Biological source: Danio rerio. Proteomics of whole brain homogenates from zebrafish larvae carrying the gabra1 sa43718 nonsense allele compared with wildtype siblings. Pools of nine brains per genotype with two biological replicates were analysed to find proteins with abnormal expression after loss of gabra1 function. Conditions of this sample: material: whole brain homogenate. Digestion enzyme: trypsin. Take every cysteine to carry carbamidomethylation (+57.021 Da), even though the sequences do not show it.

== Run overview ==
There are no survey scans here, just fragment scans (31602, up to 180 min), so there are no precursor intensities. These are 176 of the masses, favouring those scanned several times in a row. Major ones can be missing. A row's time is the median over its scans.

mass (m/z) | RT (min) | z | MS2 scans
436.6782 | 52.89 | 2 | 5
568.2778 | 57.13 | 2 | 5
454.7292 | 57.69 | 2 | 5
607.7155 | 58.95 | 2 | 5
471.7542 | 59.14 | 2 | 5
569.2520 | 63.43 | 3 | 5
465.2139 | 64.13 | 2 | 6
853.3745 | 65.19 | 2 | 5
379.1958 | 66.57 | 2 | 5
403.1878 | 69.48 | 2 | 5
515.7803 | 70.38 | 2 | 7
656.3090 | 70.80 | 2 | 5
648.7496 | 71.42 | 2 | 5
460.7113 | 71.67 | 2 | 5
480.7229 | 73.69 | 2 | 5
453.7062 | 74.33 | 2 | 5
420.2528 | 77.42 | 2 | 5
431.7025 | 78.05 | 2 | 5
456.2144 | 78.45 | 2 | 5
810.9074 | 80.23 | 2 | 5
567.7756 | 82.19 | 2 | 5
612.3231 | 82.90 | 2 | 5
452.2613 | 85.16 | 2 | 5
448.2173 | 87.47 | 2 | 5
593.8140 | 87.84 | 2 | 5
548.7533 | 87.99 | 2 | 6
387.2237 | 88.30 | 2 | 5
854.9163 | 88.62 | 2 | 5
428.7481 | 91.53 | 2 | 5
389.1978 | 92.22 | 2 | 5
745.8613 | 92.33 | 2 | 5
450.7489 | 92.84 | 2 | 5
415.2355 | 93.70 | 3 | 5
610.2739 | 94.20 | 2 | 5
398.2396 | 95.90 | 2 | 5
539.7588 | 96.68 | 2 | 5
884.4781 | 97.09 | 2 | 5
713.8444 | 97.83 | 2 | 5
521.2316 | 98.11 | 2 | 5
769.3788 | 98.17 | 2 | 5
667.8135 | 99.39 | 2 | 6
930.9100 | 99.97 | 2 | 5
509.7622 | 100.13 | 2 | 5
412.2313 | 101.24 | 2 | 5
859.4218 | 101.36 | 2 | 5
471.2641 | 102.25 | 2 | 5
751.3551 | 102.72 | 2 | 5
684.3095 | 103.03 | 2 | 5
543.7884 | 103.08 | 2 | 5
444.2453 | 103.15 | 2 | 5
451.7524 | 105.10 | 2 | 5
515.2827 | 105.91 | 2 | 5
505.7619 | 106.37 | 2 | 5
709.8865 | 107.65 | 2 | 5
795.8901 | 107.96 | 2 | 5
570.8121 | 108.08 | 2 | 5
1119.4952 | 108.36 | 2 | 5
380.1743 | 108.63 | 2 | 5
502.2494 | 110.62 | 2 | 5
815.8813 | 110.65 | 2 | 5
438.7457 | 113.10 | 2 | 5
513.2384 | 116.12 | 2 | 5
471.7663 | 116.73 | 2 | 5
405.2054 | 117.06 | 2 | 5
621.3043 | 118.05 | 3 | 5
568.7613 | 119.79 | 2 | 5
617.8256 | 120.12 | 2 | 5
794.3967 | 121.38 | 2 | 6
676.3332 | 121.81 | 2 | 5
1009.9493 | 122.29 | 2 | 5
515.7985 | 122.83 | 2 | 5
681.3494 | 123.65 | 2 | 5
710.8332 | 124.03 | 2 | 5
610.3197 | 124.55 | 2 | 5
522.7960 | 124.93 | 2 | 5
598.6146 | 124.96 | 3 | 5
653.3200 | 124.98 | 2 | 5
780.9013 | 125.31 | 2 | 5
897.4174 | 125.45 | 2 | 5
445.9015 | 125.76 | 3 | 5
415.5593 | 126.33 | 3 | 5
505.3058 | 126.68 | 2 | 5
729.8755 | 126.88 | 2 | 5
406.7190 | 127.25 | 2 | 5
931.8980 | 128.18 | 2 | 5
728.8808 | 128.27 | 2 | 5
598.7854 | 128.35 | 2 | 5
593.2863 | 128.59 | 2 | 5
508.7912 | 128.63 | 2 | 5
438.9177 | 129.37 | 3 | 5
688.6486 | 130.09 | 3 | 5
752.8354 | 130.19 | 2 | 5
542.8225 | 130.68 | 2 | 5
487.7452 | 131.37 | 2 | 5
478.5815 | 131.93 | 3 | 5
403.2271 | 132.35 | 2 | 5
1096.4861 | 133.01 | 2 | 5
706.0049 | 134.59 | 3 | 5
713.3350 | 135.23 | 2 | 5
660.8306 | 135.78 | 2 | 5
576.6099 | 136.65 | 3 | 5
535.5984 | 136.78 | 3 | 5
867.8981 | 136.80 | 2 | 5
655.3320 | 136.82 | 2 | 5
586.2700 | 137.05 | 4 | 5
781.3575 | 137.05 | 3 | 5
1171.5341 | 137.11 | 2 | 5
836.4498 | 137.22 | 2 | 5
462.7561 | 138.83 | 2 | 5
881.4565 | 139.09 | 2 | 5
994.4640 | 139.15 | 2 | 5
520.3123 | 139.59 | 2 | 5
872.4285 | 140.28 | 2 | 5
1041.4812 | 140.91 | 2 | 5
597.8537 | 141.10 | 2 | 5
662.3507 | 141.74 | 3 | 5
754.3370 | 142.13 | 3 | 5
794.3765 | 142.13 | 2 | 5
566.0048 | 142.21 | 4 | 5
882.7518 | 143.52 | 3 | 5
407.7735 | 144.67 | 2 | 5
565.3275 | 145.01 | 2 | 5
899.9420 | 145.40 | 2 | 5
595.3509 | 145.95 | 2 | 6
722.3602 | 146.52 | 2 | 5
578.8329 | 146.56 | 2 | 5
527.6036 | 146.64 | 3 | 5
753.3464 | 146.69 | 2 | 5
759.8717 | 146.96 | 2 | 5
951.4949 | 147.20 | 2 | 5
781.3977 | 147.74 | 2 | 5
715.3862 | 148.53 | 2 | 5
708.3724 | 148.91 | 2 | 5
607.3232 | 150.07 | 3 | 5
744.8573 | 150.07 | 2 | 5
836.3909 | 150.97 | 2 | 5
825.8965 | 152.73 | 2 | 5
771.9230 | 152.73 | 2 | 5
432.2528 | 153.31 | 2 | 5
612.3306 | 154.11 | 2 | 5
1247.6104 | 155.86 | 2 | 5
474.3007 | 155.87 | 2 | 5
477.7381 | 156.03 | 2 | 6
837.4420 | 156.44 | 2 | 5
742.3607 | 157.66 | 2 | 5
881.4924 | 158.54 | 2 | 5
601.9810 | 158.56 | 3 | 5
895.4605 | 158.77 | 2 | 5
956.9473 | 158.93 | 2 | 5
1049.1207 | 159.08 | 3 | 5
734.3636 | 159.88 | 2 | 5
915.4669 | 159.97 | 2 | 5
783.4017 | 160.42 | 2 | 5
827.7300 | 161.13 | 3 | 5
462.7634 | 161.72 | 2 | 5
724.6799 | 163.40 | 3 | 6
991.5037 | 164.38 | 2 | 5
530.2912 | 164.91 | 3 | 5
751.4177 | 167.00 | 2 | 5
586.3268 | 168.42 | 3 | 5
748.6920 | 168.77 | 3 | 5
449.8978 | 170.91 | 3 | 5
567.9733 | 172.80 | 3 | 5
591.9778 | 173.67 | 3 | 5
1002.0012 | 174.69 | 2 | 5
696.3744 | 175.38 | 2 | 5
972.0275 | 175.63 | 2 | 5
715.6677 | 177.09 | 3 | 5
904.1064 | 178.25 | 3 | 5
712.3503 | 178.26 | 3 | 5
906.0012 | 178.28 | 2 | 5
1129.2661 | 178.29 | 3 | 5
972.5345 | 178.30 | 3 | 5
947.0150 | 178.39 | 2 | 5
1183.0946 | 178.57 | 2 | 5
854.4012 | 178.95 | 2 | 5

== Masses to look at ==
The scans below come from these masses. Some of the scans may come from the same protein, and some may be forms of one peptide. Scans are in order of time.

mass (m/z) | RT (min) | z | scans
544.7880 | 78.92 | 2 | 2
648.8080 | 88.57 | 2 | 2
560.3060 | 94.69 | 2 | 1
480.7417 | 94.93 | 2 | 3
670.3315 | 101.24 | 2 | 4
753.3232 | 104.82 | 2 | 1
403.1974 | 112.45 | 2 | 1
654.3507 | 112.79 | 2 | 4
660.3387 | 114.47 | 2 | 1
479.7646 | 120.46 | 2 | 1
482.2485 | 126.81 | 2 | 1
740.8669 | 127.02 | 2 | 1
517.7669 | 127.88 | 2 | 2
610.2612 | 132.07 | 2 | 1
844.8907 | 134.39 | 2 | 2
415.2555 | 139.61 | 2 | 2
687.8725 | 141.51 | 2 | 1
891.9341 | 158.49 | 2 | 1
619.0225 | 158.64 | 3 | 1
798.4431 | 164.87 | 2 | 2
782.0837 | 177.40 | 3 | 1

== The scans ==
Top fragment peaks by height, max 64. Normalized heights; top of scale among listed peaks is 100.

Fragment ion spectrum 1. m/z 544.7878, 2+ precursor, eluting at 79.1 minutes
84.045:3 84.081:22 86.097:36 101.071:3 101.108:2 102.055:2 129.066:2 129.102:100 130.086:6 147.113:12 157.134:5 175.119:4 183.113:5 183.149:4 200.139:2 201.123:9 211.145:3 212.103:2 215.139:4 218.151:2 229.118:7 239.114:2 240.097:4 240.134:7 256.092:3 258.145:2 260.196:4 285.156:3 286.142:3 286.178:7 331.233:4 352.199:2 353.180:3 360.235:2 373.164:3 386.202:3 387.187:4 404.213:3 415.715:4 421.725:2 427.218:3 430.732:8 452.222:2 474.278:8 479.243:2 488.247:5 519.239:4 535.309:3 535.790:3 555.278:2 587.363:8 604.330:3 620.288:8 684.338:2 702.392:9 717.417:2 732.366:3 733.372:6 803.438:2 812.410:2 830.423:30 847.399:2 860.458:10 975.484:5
Peaks accounted for: 147.113 y1, 360.235 y3, 474.278 y4, 587.363 y5, 702.392 y6, 803.438 y7, 860.458 y8, 430.732 y8 2+, 975.484 y9, 488.247 y9 2+, 229.118 b2, 286.142 b3, 387.187 b4, 129.102 y1-H2O, 130.086 y1-NH3, 421.725 y8-H2O 2+, 479.243 y9-H2O 2+, 201.123 a2, 258.145 a3, 285.156 int. ING, 84.081 Imm-K-NH3, 86.097 Imm-L/I, 101.108 Imm-K
Assignment: LDGTDINGRK (uncertain); LDGTDLNGRK (uncertain)
From: Serine and arginine rich splicing factor 6a isoform X1 (srsf6a, A0A8M2B8T5)

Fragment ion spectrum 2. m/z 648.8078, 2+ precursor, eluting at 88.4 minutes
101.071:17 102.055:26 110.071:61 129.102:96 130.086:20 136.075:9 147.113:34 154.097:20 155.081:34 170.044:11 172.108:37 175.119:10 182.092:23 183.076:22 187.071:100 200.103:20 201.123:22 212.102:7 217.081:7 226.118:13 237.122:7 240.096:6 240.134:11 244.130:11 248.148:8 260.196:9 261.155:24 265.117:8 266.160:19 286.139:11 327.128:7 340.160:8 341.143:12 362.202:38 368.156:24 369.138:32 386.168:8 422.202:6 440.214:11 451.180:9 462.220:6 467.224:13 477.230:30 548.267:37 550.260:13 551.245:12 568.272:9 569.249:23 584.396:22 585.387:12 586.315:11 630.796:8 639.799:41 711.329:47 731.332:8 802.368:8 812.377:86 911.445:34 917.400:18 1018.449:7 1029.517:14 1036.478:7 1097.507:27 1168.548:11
Peaks accounted for: 147.113 y1, 261.155 y2, 362.202 y3, 477.230 y4, 548.267 y5, 711.329 y6, 812.377 y7, 911.445 y8, 1097.507 y10, 1168.548 y11, 200.103 b2, 386.168 b4, 129.102 y1-H2O, 130.086 y1-NH3, 244.130 y2-NH3, 182.092 b2-H2O, 183.076 b2-NH3, 240.096 b3-NH3, 368.156 b4-H2O, 369.138 b4-NH3, 467.224 b5-H2O, 568.272 b6-H2O, 731.332 b7-H2O, 802.368 b8-H2O, 917.400 b9-H2O, 1018.449 b10-H2O, 101.071 a1, 172.108 a2, 639.799 precursor-H2O 2+, 187.071 int. GE, 201.123 int. VT, 217.081 int. DT, 237.122 int. TY-CO, 265.117 int. TY, 286.139 int. GEV, 451.180 int. TYAD, 102.055 Imm-E, 136.075 Imm-Y
Assignment: QAGEVTYADTNK (secure)
From: a variant or close relative of Serine and arginine rich splicing factor 6a isoform X1 (srsf6a, A0A8M2B8T5)

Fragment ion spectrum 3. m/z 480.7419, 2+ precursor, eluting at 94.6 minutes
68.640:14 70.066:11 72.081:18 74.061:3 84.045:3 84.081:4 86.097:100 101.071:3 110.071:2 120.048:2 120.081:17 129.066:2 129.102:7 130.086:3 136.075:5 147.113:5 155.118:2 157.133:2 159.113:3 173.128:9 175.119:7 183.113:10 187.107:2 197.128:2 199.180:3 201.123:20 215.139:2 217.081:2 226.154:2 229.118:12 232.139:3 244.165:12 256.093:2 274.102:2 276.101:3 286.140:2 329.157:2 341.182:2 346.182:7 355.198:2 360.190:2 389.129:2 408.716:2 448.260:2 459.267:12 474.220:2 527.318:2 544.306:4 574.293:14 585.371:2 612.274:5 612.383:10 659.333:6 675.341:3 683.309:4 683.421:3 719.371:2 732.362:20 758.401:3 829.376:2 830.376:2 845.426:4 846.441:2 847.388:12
Peaks accounted for: 175.119 y1, 232.139 y2, 346.182 y3, 459.267 y4, 574.293 y5, 675.341 y6, 732.362 y7, 847.388 y8, 229.118 b2, 286.140 b3, 329.157 y3-NH3, 829.376 y8-H2O, 201.123 a2, 217.081 int. TD, 256.093 int. DGT-H2O, 274.102 int. DGT, 389.129 int. DGTD, 74.061 Imm-T, 86.097 Imm-L/I, 830.376 y8-H2O 13C
Assignment: LDGTDINGR (uncertain); LDGTDLNGR (uncertain)
From: Serine and arginine rich splicing factor 6a isoform X1 (srsf6a, A0A8M2B8T5)

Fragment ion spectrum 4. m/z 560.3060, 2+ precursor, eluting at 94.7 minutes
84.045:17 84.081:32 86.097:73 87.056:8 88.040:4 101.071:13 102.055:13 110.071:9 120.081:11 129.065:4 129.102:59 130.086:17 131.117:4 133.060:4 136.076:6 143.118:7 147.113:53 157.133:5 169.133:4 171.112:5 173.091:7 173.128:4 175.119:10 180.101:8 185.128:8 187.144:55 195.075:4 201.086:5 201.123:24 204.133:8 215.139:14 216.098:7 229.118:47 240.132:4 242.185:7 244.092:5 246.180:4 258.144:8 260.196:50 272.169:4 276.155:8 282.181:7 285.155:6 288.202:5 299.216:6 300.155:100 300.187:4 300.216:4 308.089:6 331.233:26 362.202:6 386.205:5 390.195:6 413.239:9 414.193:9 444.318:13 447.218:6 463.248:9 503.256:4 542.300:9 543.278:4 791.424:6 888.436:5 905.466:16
Peaks accounted for: 147.113 y1, 362.202 y3, 463.248 y4, 791.424 y7, 905.466 y8, 215.139 b2, 129.102 y1-H2O, 130.086 y1-NH3, 258.144 y2-NH3, 888.436 y8-NH3, 187.144 a2, 84.045 Imm-Q-NH3, 84.081 Imm-K-NH3, 86.097 Imm-L/I, 87.056 Imm-N, 101.071 Imm-Q
Assignment: TLNTNITSQK (secure)
From: Leucine zipper transcription factor-like protein 1 (lztfl1, Q7ZV21)

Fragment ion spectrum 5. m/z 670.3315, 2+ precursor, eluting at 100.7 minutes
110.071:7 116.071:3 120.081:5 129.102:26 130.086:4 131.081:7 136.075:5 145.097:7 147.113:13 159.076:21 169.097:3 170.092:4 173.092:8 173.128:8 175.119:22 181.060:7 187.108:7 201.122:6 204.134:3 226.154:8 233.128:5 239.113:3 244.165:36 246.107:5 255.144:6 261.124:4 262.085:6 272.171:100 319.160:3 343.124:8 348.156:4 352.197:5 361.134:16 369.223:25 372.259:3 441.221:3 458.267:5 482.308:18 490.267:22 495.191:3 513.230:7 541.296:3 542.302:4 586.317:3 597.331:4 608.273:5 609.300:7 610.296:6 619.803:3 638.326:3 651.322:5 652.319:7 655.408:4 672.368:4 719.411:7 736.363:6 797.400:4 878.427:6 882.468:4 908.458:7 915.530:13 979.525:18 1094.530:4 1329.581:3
Peaks accounted for: 147.113 y1, 244.165 y2, 372.259 y3, 719.411 y6, 882.468 y7, 979.525 y8, 490.267 y8 2+, 619.803 y11 2+, 159.076 b2, 246.107 b3, 361.134 b4, 129.102 y1-H2O, 130.086 y1-NH3, 226.154 y2-H2O, 655.408 y6-CH4SO, 915.530 y8-CH4SO, 458.267 y8-CH4SO 2+, 343.124 b4-H2O, 131.081 a2, 638.326 precursor-CH4SO 2+, 348.156 int. PYS, 495.191 int. PYSM[Oxidation], 608.273 int. PYSM[Oxidation]L, 736.363 int. PYSM[Oxidation]LK, 136.075 Imm-Y
Assignment: TGSDPYSM[Oxidation]LKPK (secure)
From: Cytochrome c oxidase subunit 5B, mitochondrial (cox5ba, Q6IQU9)

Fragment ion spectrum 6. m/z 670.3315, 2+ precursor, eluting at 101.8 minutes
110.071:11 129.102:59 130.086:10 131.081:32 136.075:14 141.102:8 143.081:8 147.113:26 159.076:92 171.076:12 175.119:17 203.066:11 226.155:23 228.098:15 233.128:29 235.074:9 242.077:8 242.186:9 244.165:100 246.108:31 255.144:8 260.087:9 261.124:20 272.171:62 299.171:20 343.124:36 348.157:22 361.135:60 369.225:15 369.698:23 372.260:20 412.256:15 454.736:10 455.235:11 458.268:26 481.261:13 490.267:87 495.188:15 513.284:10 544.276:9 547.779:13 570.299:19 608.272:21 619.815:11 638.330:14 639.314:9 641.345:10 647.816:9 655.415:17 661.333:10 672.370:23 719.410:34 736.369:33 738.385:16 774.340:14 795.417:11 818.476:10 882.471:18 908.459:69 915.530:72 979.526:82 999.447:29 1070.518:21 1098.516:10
The same precursor as scan 5. Shared peaks include scan 5's b4, y1, y2, y3, y6, y7, y8 and y8 2+.
Peaks accounted for: 147.113 y1, 244.165 y2, 372.260 y3, 719.410 y6, 882.471 y7, 979.526 y8, 490.267 y8 2+, 547.779 y9 2+, 159.076 b2, 246.108 b3, 361.135 b4, 129.102 y1-H2O, 130.086 y1-NH3, 226.155 y2-H2O, 655.415 y6-CH4SO, 818.476 y7-CH4SO, 915.530 y8-CH4SO, 458.268 y8-CH4SO 2+, 481.261 y8-H2O 2+, 228.098 b3-H2O, 343.124 b4-H2O, 131.081 a2, 638.330 precursor-CH4SO 2+, 203.066 int. SD, 233.128 int. PY-CO, 235.074 int. SM[Oxidation], 242.077 int. GSD-H2O, 242.186 int. LK, 260.087 int. GSD, 261.124 int. PY, 348.157 int. PYS, 495.188 int. PYSM[Oxidation], 608.272 int. PYSM[Oxidation]L, 736.369 int. PYSM[Oxidation]LK, 136.075 Imm-Y
Assignment: TGSDPYSM[Oxidation]LKPK (secure)
From: Cytochrome c oxidase subunit 5B, mitochondrial (cox5ba, Q6IQU9)

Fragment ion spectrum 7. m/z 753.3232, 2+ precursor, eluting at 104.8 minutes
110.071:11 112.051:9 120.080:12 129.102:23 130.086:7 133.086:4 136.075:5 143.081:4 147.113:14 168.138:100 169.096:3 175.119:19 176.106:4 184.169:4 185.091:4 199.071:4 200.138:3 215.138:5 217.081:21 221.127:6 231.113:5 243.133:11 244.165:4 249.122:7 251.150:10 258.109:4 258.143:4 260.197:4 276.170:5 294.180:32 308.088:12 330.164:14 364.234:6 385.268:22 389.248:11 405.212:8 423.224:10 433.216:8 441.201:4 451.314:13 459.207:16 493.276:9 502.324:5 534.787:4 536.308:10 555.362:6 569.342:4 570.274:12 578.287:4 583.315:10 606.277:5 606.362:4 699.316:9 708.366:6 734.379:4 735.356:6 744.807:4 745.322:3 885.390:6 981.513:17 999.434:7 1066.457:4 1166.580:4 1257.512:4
Peaks accounted for: 175.119 y1, 433.216 y4, 570.274 y5, 699.316 y6, 885.390 y7, 999.434 y8, 1257.512 y10, 249.122 b2, 231.113 b2-H2O, 221.127 a2, 744.807 precursor-NH3 2+, 110.071 Imm-H, 120.080 Imm-F
Assignment: FTEENWEHSNGR (secure)
From: Basement membrane-specific heparan sulfate proteoglycan core protein isoform X1 (hspg2, A0A8M9PWV8)

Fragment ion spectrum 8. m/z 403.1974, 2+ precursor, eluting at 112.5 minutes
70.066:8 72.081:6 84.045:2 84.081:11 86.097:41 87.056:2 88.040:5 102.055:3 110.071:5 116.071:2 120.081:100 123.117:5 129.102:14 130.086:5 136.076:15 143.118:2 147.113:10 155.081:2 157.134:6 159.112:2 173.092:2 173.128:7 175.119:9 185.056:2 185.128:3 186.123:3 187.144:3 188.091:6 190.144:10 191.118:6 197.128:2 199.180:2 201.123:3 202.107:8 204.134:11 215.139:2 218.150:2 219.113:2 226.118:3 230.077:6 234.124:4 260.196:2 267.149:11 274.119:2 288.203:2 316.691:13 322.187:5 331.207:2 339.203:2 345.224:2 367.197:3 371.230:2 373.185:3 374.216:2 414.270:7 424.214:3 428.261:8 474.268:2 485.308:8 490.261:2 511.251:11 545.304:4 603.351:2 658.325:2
Peaks accounted for: 147.113 y1, 204.134 y2, 367.197 y3, 424.214 y4, 511.251 y5, 658.325 y6, 129.102 y1-H2O, 130.086 y1-NH3, 186.123 y2-H2O, 267.149 a2, 84.081 Imm-K-NH3, 120.081 Imm-F, 136.076 Imm-Y
Assignment: FFSGYGK (secure)
From: Serine and arginine rich splicing factor 6a isoform X1 (srsf6a, A0A8M2B8T5)

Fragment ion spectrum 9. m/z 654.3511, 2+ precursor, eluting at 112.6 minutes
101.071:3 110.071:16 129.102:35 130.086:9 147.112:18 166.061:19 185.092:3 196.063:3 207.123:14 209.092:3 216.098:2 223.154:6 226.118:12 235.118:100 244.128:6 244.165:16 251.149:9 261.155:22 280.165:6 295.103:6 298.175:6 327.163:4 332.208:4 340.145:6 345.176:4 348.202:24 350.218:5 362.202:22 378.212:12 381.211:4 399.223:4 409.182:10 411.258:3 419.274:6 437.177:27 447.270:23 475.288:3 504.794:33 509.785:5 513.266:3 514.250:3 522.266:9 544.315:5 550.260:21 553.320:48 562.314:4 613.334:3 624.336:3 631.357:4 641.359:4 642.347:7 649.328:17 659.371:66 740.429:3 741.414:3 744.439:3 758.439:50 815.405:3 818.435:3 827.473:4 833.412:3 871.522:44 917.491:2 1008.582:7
Peaks accounted for: 147.112 y1, 261.155 y2, 362.202 y3, 475.288 y4, 562.314 y5, 659.371 y6, 758.439 y7, 871.522 y8, 1008.582 y9, 504.794 y9 2+, 553.320 y10 2+, 437.177 b4, 550.260 b5, 649.328 b6, 833.412 b8, 129.102 y1-H2O, 130.086 y1-NH3, 244.128 y2-NH3, 345.176 y3-NH3, 641.359 y6-H2O, 642.347 y6-NH3, 740.429 y7-H2O, 741.414 y7-NH3, 815.405 b8-H2O, 409.182 a4, 522.266 a5, 185.092 int. PS, 207.123 int. PH-CO, 216.098 int. TN, 223.154 int. HI-CO, 235.118 int. PH, 251.149 int. HI, 280.165 int. PSI-H2O, 298.175 int. PSI, 348.202 int. PHI, 350.218 int. HIV, 399.223 int. PSIT, 447.270 int. PHIV, 513.266 int. PSITN, 631.357 int. PHIVPS, 110.071 Imm-H
Assignment: SDPHIVPSITNK (secure)
From: Cytochrome c oxidase subunit 5B, mitochondrial (cox5ba, Q6IQU9)

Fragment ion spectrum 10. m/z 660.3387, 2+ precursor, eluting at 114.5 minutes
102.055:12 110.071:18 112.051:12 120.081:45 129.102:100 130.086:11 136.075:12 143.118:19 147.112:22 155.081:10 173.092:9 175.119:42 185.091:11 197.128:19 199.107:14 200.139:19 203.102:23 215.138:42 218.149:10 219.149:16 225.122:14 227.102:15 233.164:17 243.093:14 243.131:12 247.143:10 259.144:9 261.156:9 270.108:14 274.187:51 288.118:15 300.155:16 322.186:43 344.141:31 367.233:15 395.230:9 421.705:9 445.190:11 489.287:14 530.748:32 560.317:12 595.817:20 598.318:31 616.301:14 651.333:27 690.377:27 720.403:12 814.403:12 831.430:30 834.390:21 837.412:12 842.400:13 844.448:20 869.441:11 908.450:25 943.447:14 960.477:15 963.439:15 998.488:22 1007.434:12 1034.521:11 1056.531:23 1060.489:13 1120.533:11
Peaks accounted for: 175.119 y1, 322.186 y2, 720.403 y6, 1034.521 y9, 595.817 y10 2+, 869.441 b8, 998.488 b9, 831.430 y7-H2O, 102.055 a1, 651.333 precursor-H2O 2+, 120.081 Imm-F
Assignment: ERANEGVIEFR (probable)
From: Serine and arginine rich splicing factor 6a isoform X1 (srsf6a, A0A8M2B8T5)

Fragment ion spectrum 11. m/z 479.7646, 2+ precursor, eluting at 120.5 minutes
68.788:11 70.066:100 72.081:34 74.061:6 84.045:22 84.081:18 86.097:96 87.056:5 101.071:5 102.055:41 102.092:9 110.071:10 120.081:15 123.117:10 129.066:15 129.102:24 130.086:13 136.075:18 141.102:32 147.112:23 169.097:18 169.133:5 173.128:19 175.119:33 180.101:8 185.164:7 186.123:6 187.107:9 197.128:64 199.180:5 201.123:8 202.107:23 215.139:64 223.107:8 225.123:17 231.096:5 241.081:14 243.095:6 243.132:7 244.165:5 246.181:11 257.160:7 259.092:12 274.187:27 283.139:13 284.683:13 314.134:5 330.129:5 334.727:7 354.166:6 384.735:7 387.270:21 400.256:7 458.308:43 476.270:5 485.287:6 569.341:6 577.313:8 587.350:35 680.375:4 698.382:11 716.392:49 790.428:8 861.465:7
Peaks accounted for: 175.119 y1, 274.187 y2, 387.270 y3, 458.308 y4, 587.350 y5, 716.392 y6, 243.132 b2, 257.160 y2-NH3, 569.341 y5-H2O, 698.382 y6-H2O, 225.123 b2-H2O, 354.166 b3-H2O, 102.055 a1, 215.139 a2, 231.096 int. EE-CO, 241.081 int. EE-H2O, 259.092 int. EE, 330.129 int. EEA, 72.081 Imm-V, 84.045 Imm-E-H2O, 86.097 Imm-L/I
Assignment: EIEEALVR (secure)
From: Pre-mRNA-splicing factor ISY1 homolog (isy1, A4FUN5)

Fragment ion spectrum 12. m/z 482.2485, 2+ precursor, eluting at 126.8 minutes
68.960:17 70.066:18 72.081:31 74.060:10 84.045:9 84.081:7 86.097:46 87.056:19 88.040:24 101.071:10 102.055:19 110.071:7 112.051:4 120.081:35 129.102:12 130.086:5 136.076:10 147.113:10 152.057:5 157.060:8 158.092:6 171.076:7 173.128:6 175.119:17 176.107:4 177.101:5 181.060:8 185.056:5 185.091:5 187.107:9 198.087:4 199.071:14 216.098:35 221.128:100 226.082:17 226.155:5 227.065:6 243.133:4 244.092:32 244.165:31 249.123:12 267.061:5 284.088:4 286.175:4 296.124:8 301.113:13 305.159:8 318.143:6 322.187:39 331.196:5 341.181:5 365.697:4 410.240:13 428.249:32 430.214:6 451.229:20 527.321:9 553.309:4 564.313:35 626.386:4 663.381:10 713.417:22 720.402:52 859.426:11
Against scan 10, this peptide measures about 356.18 Da lighter. The peaks in common include that scan's y1, y2 and y6.
Peaks accounted for: 175.119 y1, 322.187 y2, 451.229 y3, 564.313 y4, 663.381 y5, 720.402 y6, 244.092 b2, 301.113 b3, 158.092 y1-NH3, 305.159 y2-NH3, 226.082 b2-H2O, 227.065 b2-NH3, 284.088 b3-NH3, 87.056 a1, 216.098 a2, 243.133 int. IE, 72.081 Imm-V, 84.045 Imm-E-H2O, 86.097 Imm-L/I, 102.055 Imm-E, 120.081 Imm-F
Assignment: NEGVIEFR (secure)
From: Serine and arginine rich splicing factor 6a isoform X1 (srsf6a, A0A8M2B8T5)

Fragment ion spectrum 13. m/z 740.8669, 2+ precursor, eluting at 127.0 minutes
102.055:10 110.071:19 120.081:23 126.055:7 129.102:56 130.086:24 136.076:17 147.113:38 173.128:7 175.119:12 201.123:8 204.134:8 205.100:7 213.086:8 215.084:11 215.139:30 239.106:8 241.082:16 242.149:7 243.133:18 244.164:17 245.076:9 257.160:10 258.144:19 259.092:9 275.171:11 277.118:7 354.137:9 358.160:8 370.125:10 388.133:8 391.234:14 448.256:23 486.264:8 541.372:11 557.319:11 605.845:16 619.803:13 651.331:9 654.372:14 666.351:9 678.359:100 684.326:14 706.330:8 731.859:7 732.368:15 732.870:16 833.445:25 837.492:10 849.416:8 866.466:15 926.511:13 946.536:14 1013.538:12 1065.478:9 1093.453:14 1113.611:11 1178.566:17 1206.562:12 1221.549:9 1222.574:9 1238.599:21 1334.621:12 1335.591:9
Peaks accounted for: 147.113 y1, 833.445 y7, 946.536 y8, 259.092 b2, 388.133 b3, 1334.621 b11, 129.102 y1-H2O, 130.086 y1-NH3, 241.082 b2-H2O, 370.125 b3-H2O, 102.055 a1, 731.859 precursor-H2O 2+, 120.081 Imm-F
Assignment: EEEFLTNDLSRK (favoured)

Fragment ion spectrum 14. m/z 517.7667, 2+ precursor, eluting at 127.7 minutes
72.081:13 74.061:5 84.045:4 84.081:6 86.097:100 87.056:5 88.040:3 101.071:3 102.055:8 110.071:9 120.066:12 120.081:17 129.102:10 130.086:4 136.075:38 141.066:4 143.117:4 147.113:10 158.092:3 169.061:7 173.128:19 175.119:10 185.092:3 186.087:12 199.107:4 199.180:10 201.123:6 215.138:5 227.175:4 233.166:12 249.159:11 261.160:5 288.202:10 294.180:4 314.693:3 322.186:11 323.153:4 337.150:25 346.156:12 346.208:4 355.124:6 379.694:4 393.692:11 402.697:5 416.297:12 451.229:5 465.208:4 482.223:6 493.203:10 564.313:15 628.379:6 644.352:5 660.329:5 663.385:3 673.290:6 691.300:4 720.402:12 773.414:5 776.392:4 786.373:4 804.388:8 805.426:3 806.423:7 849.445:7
Relative to scan 12, the neutral mass is about 71.04 Da heavier. Shared peaks include scan 12's y1, y2, y3, y4, y5 and y6.
Peaks accounted for: 175.119 y1, 322.186 y2, 451.229 y3, 564.313 y4, 663.385 y5, 720.402 y6, 849.445 y7, 186.087 b2, 169.061 b2-NH3, 355.124 b4-NH3, 158.092 a2, 72.081 Imm-V, 84.045 Imm-E-H2O, 86.097 Imm-L/I, 87.056 Imm-N, 102.055 Imm-E, 120.081 Imm-F
Assignment: ANEGVIEFR (secure)
From: Serine and arginine rich splicing factor 6a isoform X1 (srsf6a, A0A8M2B8T5)

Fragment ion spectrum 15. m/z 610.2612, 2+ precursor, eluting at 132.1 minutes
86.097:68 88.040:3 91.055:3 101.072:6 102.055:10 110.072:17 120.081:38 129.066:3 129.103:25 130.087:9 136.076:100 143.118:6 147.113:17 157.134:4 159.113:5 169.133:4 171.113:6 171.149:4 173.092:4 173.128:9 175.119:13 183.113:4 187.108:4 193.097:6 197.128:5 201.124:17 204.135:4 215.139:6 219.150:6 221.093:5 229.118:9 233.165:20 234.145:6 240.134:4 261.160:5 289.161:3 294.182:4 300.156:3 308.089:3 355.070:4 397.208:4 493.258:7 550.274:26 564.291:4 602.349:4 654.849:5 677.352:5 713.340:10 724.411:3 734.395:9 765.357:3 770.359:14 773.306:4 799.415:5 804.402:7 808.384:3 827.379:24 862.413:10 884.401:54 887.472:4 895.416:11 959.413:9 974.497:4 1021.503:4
Peaks accounted for: 175.119 y1, 289.161 y3, 550.274 y6, 713.340 y7, 770.359 y8, 827.379 y9, 884.401 y10, 88.040 a1, 193.097 int. GY-CO, 221.093 int. GY, 120.081 Imm-F, 136.076 Imm-Y
Assignment: DGYGGGYGGFGGR (secure)
From: a variant or close relative of Serine and arginine rich splicing factor 6a isoform X1 (srsf6a, A0A8M2B8T5)

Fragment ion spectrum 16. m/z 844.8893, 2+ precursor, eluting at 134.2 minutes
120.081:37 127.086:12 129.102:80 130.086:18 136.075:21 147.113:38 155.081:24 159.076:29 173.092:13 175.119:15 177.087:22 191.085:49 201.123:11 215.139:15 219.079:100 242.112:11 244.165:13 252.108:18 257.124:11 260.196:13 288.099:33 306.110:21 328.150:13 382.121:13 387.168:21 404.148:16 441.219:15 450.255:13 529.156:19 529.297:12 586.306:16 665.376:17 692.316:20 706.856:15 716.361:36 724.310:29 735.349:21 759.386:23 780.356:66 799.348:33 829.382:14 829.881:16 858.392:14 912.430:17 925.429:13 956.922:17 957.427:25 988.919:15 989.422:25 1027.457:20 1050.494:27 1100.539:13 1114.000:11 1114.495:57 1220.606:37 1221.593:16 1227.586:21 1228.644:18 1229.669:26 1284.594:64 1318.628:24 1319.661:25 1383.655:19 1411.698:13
Peaks accounted for: 147.113 y1, 450.255 y4, 799.348 y7, 912.430 y8, 1027.457 y9, 1114.495 y10, 1227.586 y11, 1284.594 y12, 1383.655 y13, 219.079 b2, 306.110 b3, 129.102 y1-H2O, 130.086 y1-NH3, 735.349 y7-CH4SO, 1050.494 y10-CH4SO, 1319.661 y13-CH4SO, 155.081 b2-CH4SO, 242.112 b3-CH4SO, 288.099 b3-H2O, 387.168 b4-H2O, 191.085 a2
Assignment: M[Oxidation]ASVGLSDISM[Oxidation]DTTTK (secure)
From: Basement membrane-specific heparan sulfate proteoglycan core protein isoform X1 (hspg2, A0A8M9PWV8)

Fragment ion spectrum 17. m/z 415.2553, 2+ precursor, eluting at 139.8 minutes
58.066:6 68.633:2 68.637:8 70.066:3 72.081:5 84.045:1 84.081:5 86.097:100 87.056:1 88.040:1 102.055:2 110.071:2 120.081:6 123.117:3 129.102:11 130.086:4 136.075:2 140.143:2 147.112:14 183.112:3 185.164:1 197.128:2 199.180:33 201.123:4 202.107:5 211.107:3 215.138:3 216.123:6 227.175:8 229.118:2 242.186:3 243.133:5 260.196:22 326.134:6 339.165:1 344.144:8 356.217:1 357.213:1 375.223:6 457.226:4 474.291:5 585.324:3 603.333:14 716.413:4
Peaks accounted for: 147.112 y1, 260.196 y2, 375.223 y3, 474.291 y4, 603.333 y5, 716.413 y6, 227.175 b2, 356.217 b3, 129.102 y1-H2O, 130.086 y1-NH3, 242.186 y2-H2O, 357.213 y3-H2O, 585.324 y5-H2O, 199.180 a2, 201.123 int. EV-CO, 211.107 int. EV-H2O, 215.138 int. LE-CO, 229.118 int. EV, 243.133 int. LE, 326.134 int. EVD-H2O, 344.144 int. EVD, 457.226 int. LEVD, 72.081 Imm-V, 84.045 Imm-E-H2O, 84.081 Imm-K-NH3, 86.097 Imm-L/I, 88.040 Imm-D, 102.055 Imm-E
Assignment: LLEVDLK (favoured); ILEVDLK (outside chance)
From: Serine and arginine rich splicing factor 6a isoform X1 (srsf6a, A0A8M2B8T5)

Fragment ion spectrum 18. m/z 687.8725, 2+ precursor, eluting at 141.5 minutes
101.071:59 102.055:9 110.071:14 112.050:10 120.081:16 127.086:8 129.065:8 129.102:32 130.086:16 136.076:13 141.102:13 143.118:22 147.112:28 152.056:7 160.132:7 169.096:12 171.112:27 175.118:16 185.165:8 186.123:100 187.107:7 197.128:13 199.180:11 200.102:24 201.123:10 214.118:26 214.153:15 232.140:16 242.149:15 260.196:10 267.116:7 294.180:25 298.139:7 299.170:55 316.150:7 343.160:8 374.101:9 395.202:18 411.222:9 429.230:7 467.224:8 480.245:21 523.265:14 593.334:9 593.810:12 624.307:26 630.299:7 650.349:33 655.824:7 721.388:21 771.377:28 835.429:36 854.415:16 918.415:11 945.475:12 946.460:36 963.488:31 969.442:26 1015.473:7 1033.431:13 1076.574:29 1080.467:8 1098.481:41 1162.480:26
Peaks accounted for: 147.112 y1, 294.180 y2, 480.245 y4, 593.334 y5, 650.349 y6, 721.388 y7, 835.429 y8, 963.488 y9, 1076.574 y10, 171.112 b2, 299.170 b3, 129.102 y1-H2O, 130.086 y1-NH3, 945.475 y9-H2O, 946.460 y9-NH3, 593.810 y11-H2O 2+, 143.118 a2, 242.149 int. AGL, 101.071 Imm-Q, 102.055 Imm-E, 120.081 Imm-F
Assignment: VAQIQNAGLGEFK (secure)
From: Pre-mRNA-splicing factor ISY1 homolog (isy1, A4FUN5)
Likely co-fragmented peptide: NVEDM[Oxidation]FTQYGR [z=2] - 175.118 y1, 214.118 b2, 232.140 y2, 343.160 b3, 395.202 y3, 523.265 y4, 624.307 y5, 771.377 y6, 918.415 y7, 1162.480 y9

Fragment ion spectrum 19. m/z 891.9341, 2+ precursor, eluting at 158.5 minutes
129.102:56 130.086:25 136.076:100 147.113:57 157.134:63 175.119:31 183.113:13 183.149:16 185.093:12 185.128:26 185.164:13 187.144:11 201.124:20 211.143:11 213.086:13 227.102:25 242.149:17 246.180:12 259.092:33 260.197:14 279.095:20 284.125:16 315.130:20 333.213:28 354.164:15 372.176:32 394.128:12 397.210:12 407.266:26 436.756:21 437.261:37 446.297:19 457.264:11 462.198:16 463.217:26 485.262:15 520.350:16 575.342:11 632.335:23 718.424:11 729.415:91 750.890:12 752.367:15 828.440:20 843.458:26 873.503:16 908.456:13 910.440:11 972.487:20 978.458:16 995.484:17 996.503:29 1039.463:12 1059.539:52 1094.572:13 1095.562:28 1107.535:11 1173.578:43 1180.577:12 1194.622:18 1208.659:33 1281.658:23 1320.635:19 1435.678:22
Peaks accounted for: 147.113 y1, 246.180 y2, 333.213 y3, 446.297 y4, 575.342 y5, 729.415 y7, 843.458 y8, 972.487 y9, 1059.539 y10, 1173.578 y11, 1320.635 y12, 1435.678 y13, 185.128 b2, 463.217 b4, 129.102 y1-H2O, 130.086 y1-NH3, 157.134 a2, 183.113 int. IS-H2O, 201.124 int. IS, 279.095 int. YD, 284.125 int. PGE, 397.210 int. PGEI, 136.076 Imm-Y
Assignment: ALYDFNSENPGEISVK (secure)
From: Sorting nexin (snx18a, A5PMM5)

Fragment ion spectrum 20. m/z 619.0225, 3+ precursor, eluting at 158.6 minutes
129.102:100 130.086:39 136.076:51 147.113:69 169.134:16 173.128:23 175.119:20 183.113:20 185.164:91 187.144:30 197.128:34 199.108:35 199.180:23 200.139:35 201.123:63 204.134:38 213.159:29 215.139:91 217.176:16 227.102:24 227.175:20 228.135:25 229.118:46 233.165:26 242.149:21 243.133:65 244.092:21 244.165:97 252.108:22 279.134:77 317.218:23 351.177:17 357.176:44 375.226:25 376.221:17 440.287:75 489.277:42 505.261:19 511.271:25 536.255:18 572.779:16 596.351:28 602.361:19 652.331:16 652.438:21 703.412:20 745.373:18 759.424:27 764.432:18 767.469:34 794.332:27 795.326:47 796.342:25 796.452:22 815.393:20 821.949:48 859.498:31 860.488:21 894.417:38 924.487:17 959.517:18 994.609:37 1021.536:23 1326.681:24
Peaks accounted for: 147.113 y1, 204.134 y2, 317.218 y3, 764.432 y14 2+, 821.949 y15 2+, 213.159 b2, 129.102 y1-H2O, 130.086 y1-NH3, 185.164 a2
Assignment: VIDTSLSREPLVVELGK (probable)
From: peptidylprolyl isomerase (fkbp11, Q7ZZA3)

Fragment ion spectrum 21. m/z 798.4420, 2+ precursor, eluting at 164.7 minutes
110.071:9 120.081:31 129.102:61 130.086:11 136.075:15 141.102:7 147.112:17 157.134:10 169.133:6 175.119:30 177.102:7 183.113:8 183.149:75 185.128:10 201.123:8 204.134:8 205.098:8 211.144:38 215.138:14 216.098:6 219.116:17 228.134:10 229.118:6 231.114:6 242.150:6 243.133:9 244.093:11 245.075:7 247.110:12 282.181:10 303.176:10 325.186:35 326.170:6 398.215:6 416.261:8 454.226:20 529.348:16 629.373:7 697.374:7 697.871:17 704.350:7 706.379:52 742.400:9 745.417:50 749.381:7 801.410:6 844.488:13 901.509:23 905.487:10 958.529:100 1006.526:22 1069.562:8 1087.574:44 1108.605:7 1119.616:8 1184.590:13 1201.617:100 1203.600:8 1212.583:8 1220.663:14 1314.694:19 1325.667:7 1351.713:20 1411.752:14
Peaks accounted for: 175.119 y1, 303.176 y2, 416.261 y3, 529.348 y4, 745.417 y6, 844.488 y7, 901.509 y8, 958.529 y9, 1087.574 y10, 1201.617 y11, 1314.694 y12, 1411.752 y13, 706.379 y13 2+, 185.128 b2, 282.181 b3, 1069.562 y10-H2O, 1184.590 y11-NH3, 697.374 y13-H2O 2+, 697.871 y13-NH3 2+, 157.134 a2, 183.149 int. PL-CO, 211.144 int. PL, 215.138 int. EL-CO, 216.098 int. NE-CO, 228.134 int. LN, 242.150 int. LQ, 243.133 int. EL, 244.093 int. NE, 325.186 int. PLN, 454.226 int. PLNE
Assignment: LAPLNEGGVSELLQR (secure)
From: Leucine zipper transcription factor-like protein 1 (lztfl1, Q7ZV21)

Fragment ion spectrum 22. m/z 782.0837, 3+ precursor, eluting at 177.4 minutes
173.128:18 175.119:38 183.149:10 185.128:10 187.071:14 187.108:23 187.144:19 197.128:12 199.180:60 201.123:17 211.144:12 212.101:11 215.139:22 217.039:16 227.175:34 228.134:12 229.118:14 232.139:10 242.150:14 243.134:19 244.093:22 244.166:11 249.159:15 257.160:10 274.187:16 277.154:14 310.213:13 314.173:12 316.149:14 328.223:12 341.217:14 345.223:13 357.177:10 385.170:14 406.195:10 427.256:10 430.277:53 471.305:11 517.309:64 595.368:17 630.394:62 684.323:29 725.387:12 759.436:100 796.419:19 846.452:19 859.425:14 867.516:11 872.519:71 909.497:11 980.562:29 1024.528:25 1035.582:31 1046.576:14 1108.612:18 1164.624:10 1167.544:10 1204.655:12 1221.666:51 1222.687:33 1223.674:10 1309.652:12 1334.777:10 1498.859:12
Peaks accounted for: 175.119 y1, 274.187 y2, 430.277 y4, 517.309 y5, 630.394 y6, 759.436 y7, 872.519 y8, 1035.582 y9, 1164.624 y10, 227.175 b2, 341.217 b3, 725.387 b7, 796.419 b8, 909.497 b9, 1024.528 b10, 1309.652 b13, 257.160 y2-NH3, 199.180 a2, 173.128 int. IS-CO, 185.128 int. AL, 187.071 int. GE, 201.123 int. IS, 212.101 int. NP, 215.139 int. LE-CO, 228.134 int. LN, 229.118 int. LD, 243.134 int. LE, 249.159 int. YL-CO, 277.154 int. YL, 314.173 int. EAL, 385.170 int. PSAE, 406.195 int. EYL
Assignment: LLNPSAEALDVGEYLEISGVVR (secure)
From: Limbic system-associated membrane protein isoform X1 (lsamp, A0AC58HBI8)
Likely co-fragmented peptide: IITITGTQDQIQNAQYLLQNSALHLLGR [z=4] - 232.139 y2, 328.223 b3, 345.223 y3, 595.368 y5, 980.562 y9

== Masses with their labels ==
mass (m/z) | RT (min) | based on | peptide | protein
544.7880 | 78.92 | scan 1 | LDGTDINGRK (I or L uncertain) | srsf6a
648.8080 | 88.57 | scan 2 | QAGEVTYADTNK | a variant or close relative of srsf6a
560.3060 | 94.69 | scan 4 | TLNTNITSQK | lztfl1
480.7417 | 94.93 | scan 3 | LDGTDINGR (I or L uncertain) | srsf6a
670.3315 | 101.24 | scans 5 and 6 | TGSDPYSM[Oxidation]LKPK | cox5ba
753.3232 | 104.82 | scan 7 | FTEENWEHSNGR | hspg2
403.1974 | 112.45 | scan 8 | FFSGYGK | srsf6a
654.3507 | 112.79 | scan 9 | SDPHIVPSITNK | cox5ba
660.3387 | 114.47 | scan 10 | ERANEGVIEFR | srsf6a
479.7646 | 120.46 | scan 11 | EIEEALVR | isy1
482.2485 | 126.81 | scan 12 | NEGVIEFR | srsf6a
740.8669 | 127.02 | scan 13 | EEEFLTNDLSRK (uncertain) | -
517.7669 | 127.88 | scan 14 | ANEGVIEFR | srsf6a
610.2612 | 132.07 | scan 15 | DGYGGGYGGFGGR | a variant or close relative of srsf6a
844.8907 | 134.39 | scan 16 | M[Oxidation]ASVGLSDISM[Oxidation]DTTTK | hspg2
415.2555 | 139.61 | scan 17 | LLEVDLK (I or L uncertain) | srsf6a
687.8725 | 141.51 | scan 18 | VAQIQNAGLGEFK | isy1
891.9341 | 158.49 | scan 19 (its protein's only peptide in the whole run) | ALYDFNSENPGEISVK | snx18a (rests on one peptide)
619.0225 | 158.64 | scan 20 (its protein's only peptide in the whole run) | VIDTSLSREPLVVELGK | fkbp11 (rests on one peptide)
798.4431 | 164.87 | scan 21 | LAPLNEGGVSELLQR | lztfl1
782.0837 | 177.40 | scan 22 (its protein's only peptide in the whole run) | LLNPSAEALDVGEYLEISGVVR | lsamp (rests on one peptide)

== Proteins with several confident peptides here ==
- Scans 1, 2, 3, 8, 10, 12, 14, 15 and 17: 9 peptides of Serine and arginine rich splicing factor 6a isoform X1 (srsf6a, A0A8M2B8T5) or of its close relatives.
- Scans 4 and 21: 2 peptides of Leucine zipper transcription factor-like protein 1 (lztfl1, Q7ZV21). These scans cover residues 137-151 and 224-233 of its 298 residues.
- Scans 5, 6 and 9: 2 peptides of Cytochrome c oxidase subunit 5B, mitochondrial (cox5ba, Q6IQU9). These scans cover residues 54-65 and 72-83 of its 126 residues.
- Scans 7 and 16: 2 peptides of Basement membrane-specific heparan sulfate proteoglycan core protein isoform X1 (hspg2, A0A8M9PWV8). These scans cover residues 667-678 and 705-720 of its 3701 residues.
- Scans 11 and 18: 2 peptides of Pre-mRNA-splicing factor ISY1 homolog (isy1, A4FUN5). These scans cover residues 57-69 and 250-257 of its 285 residues.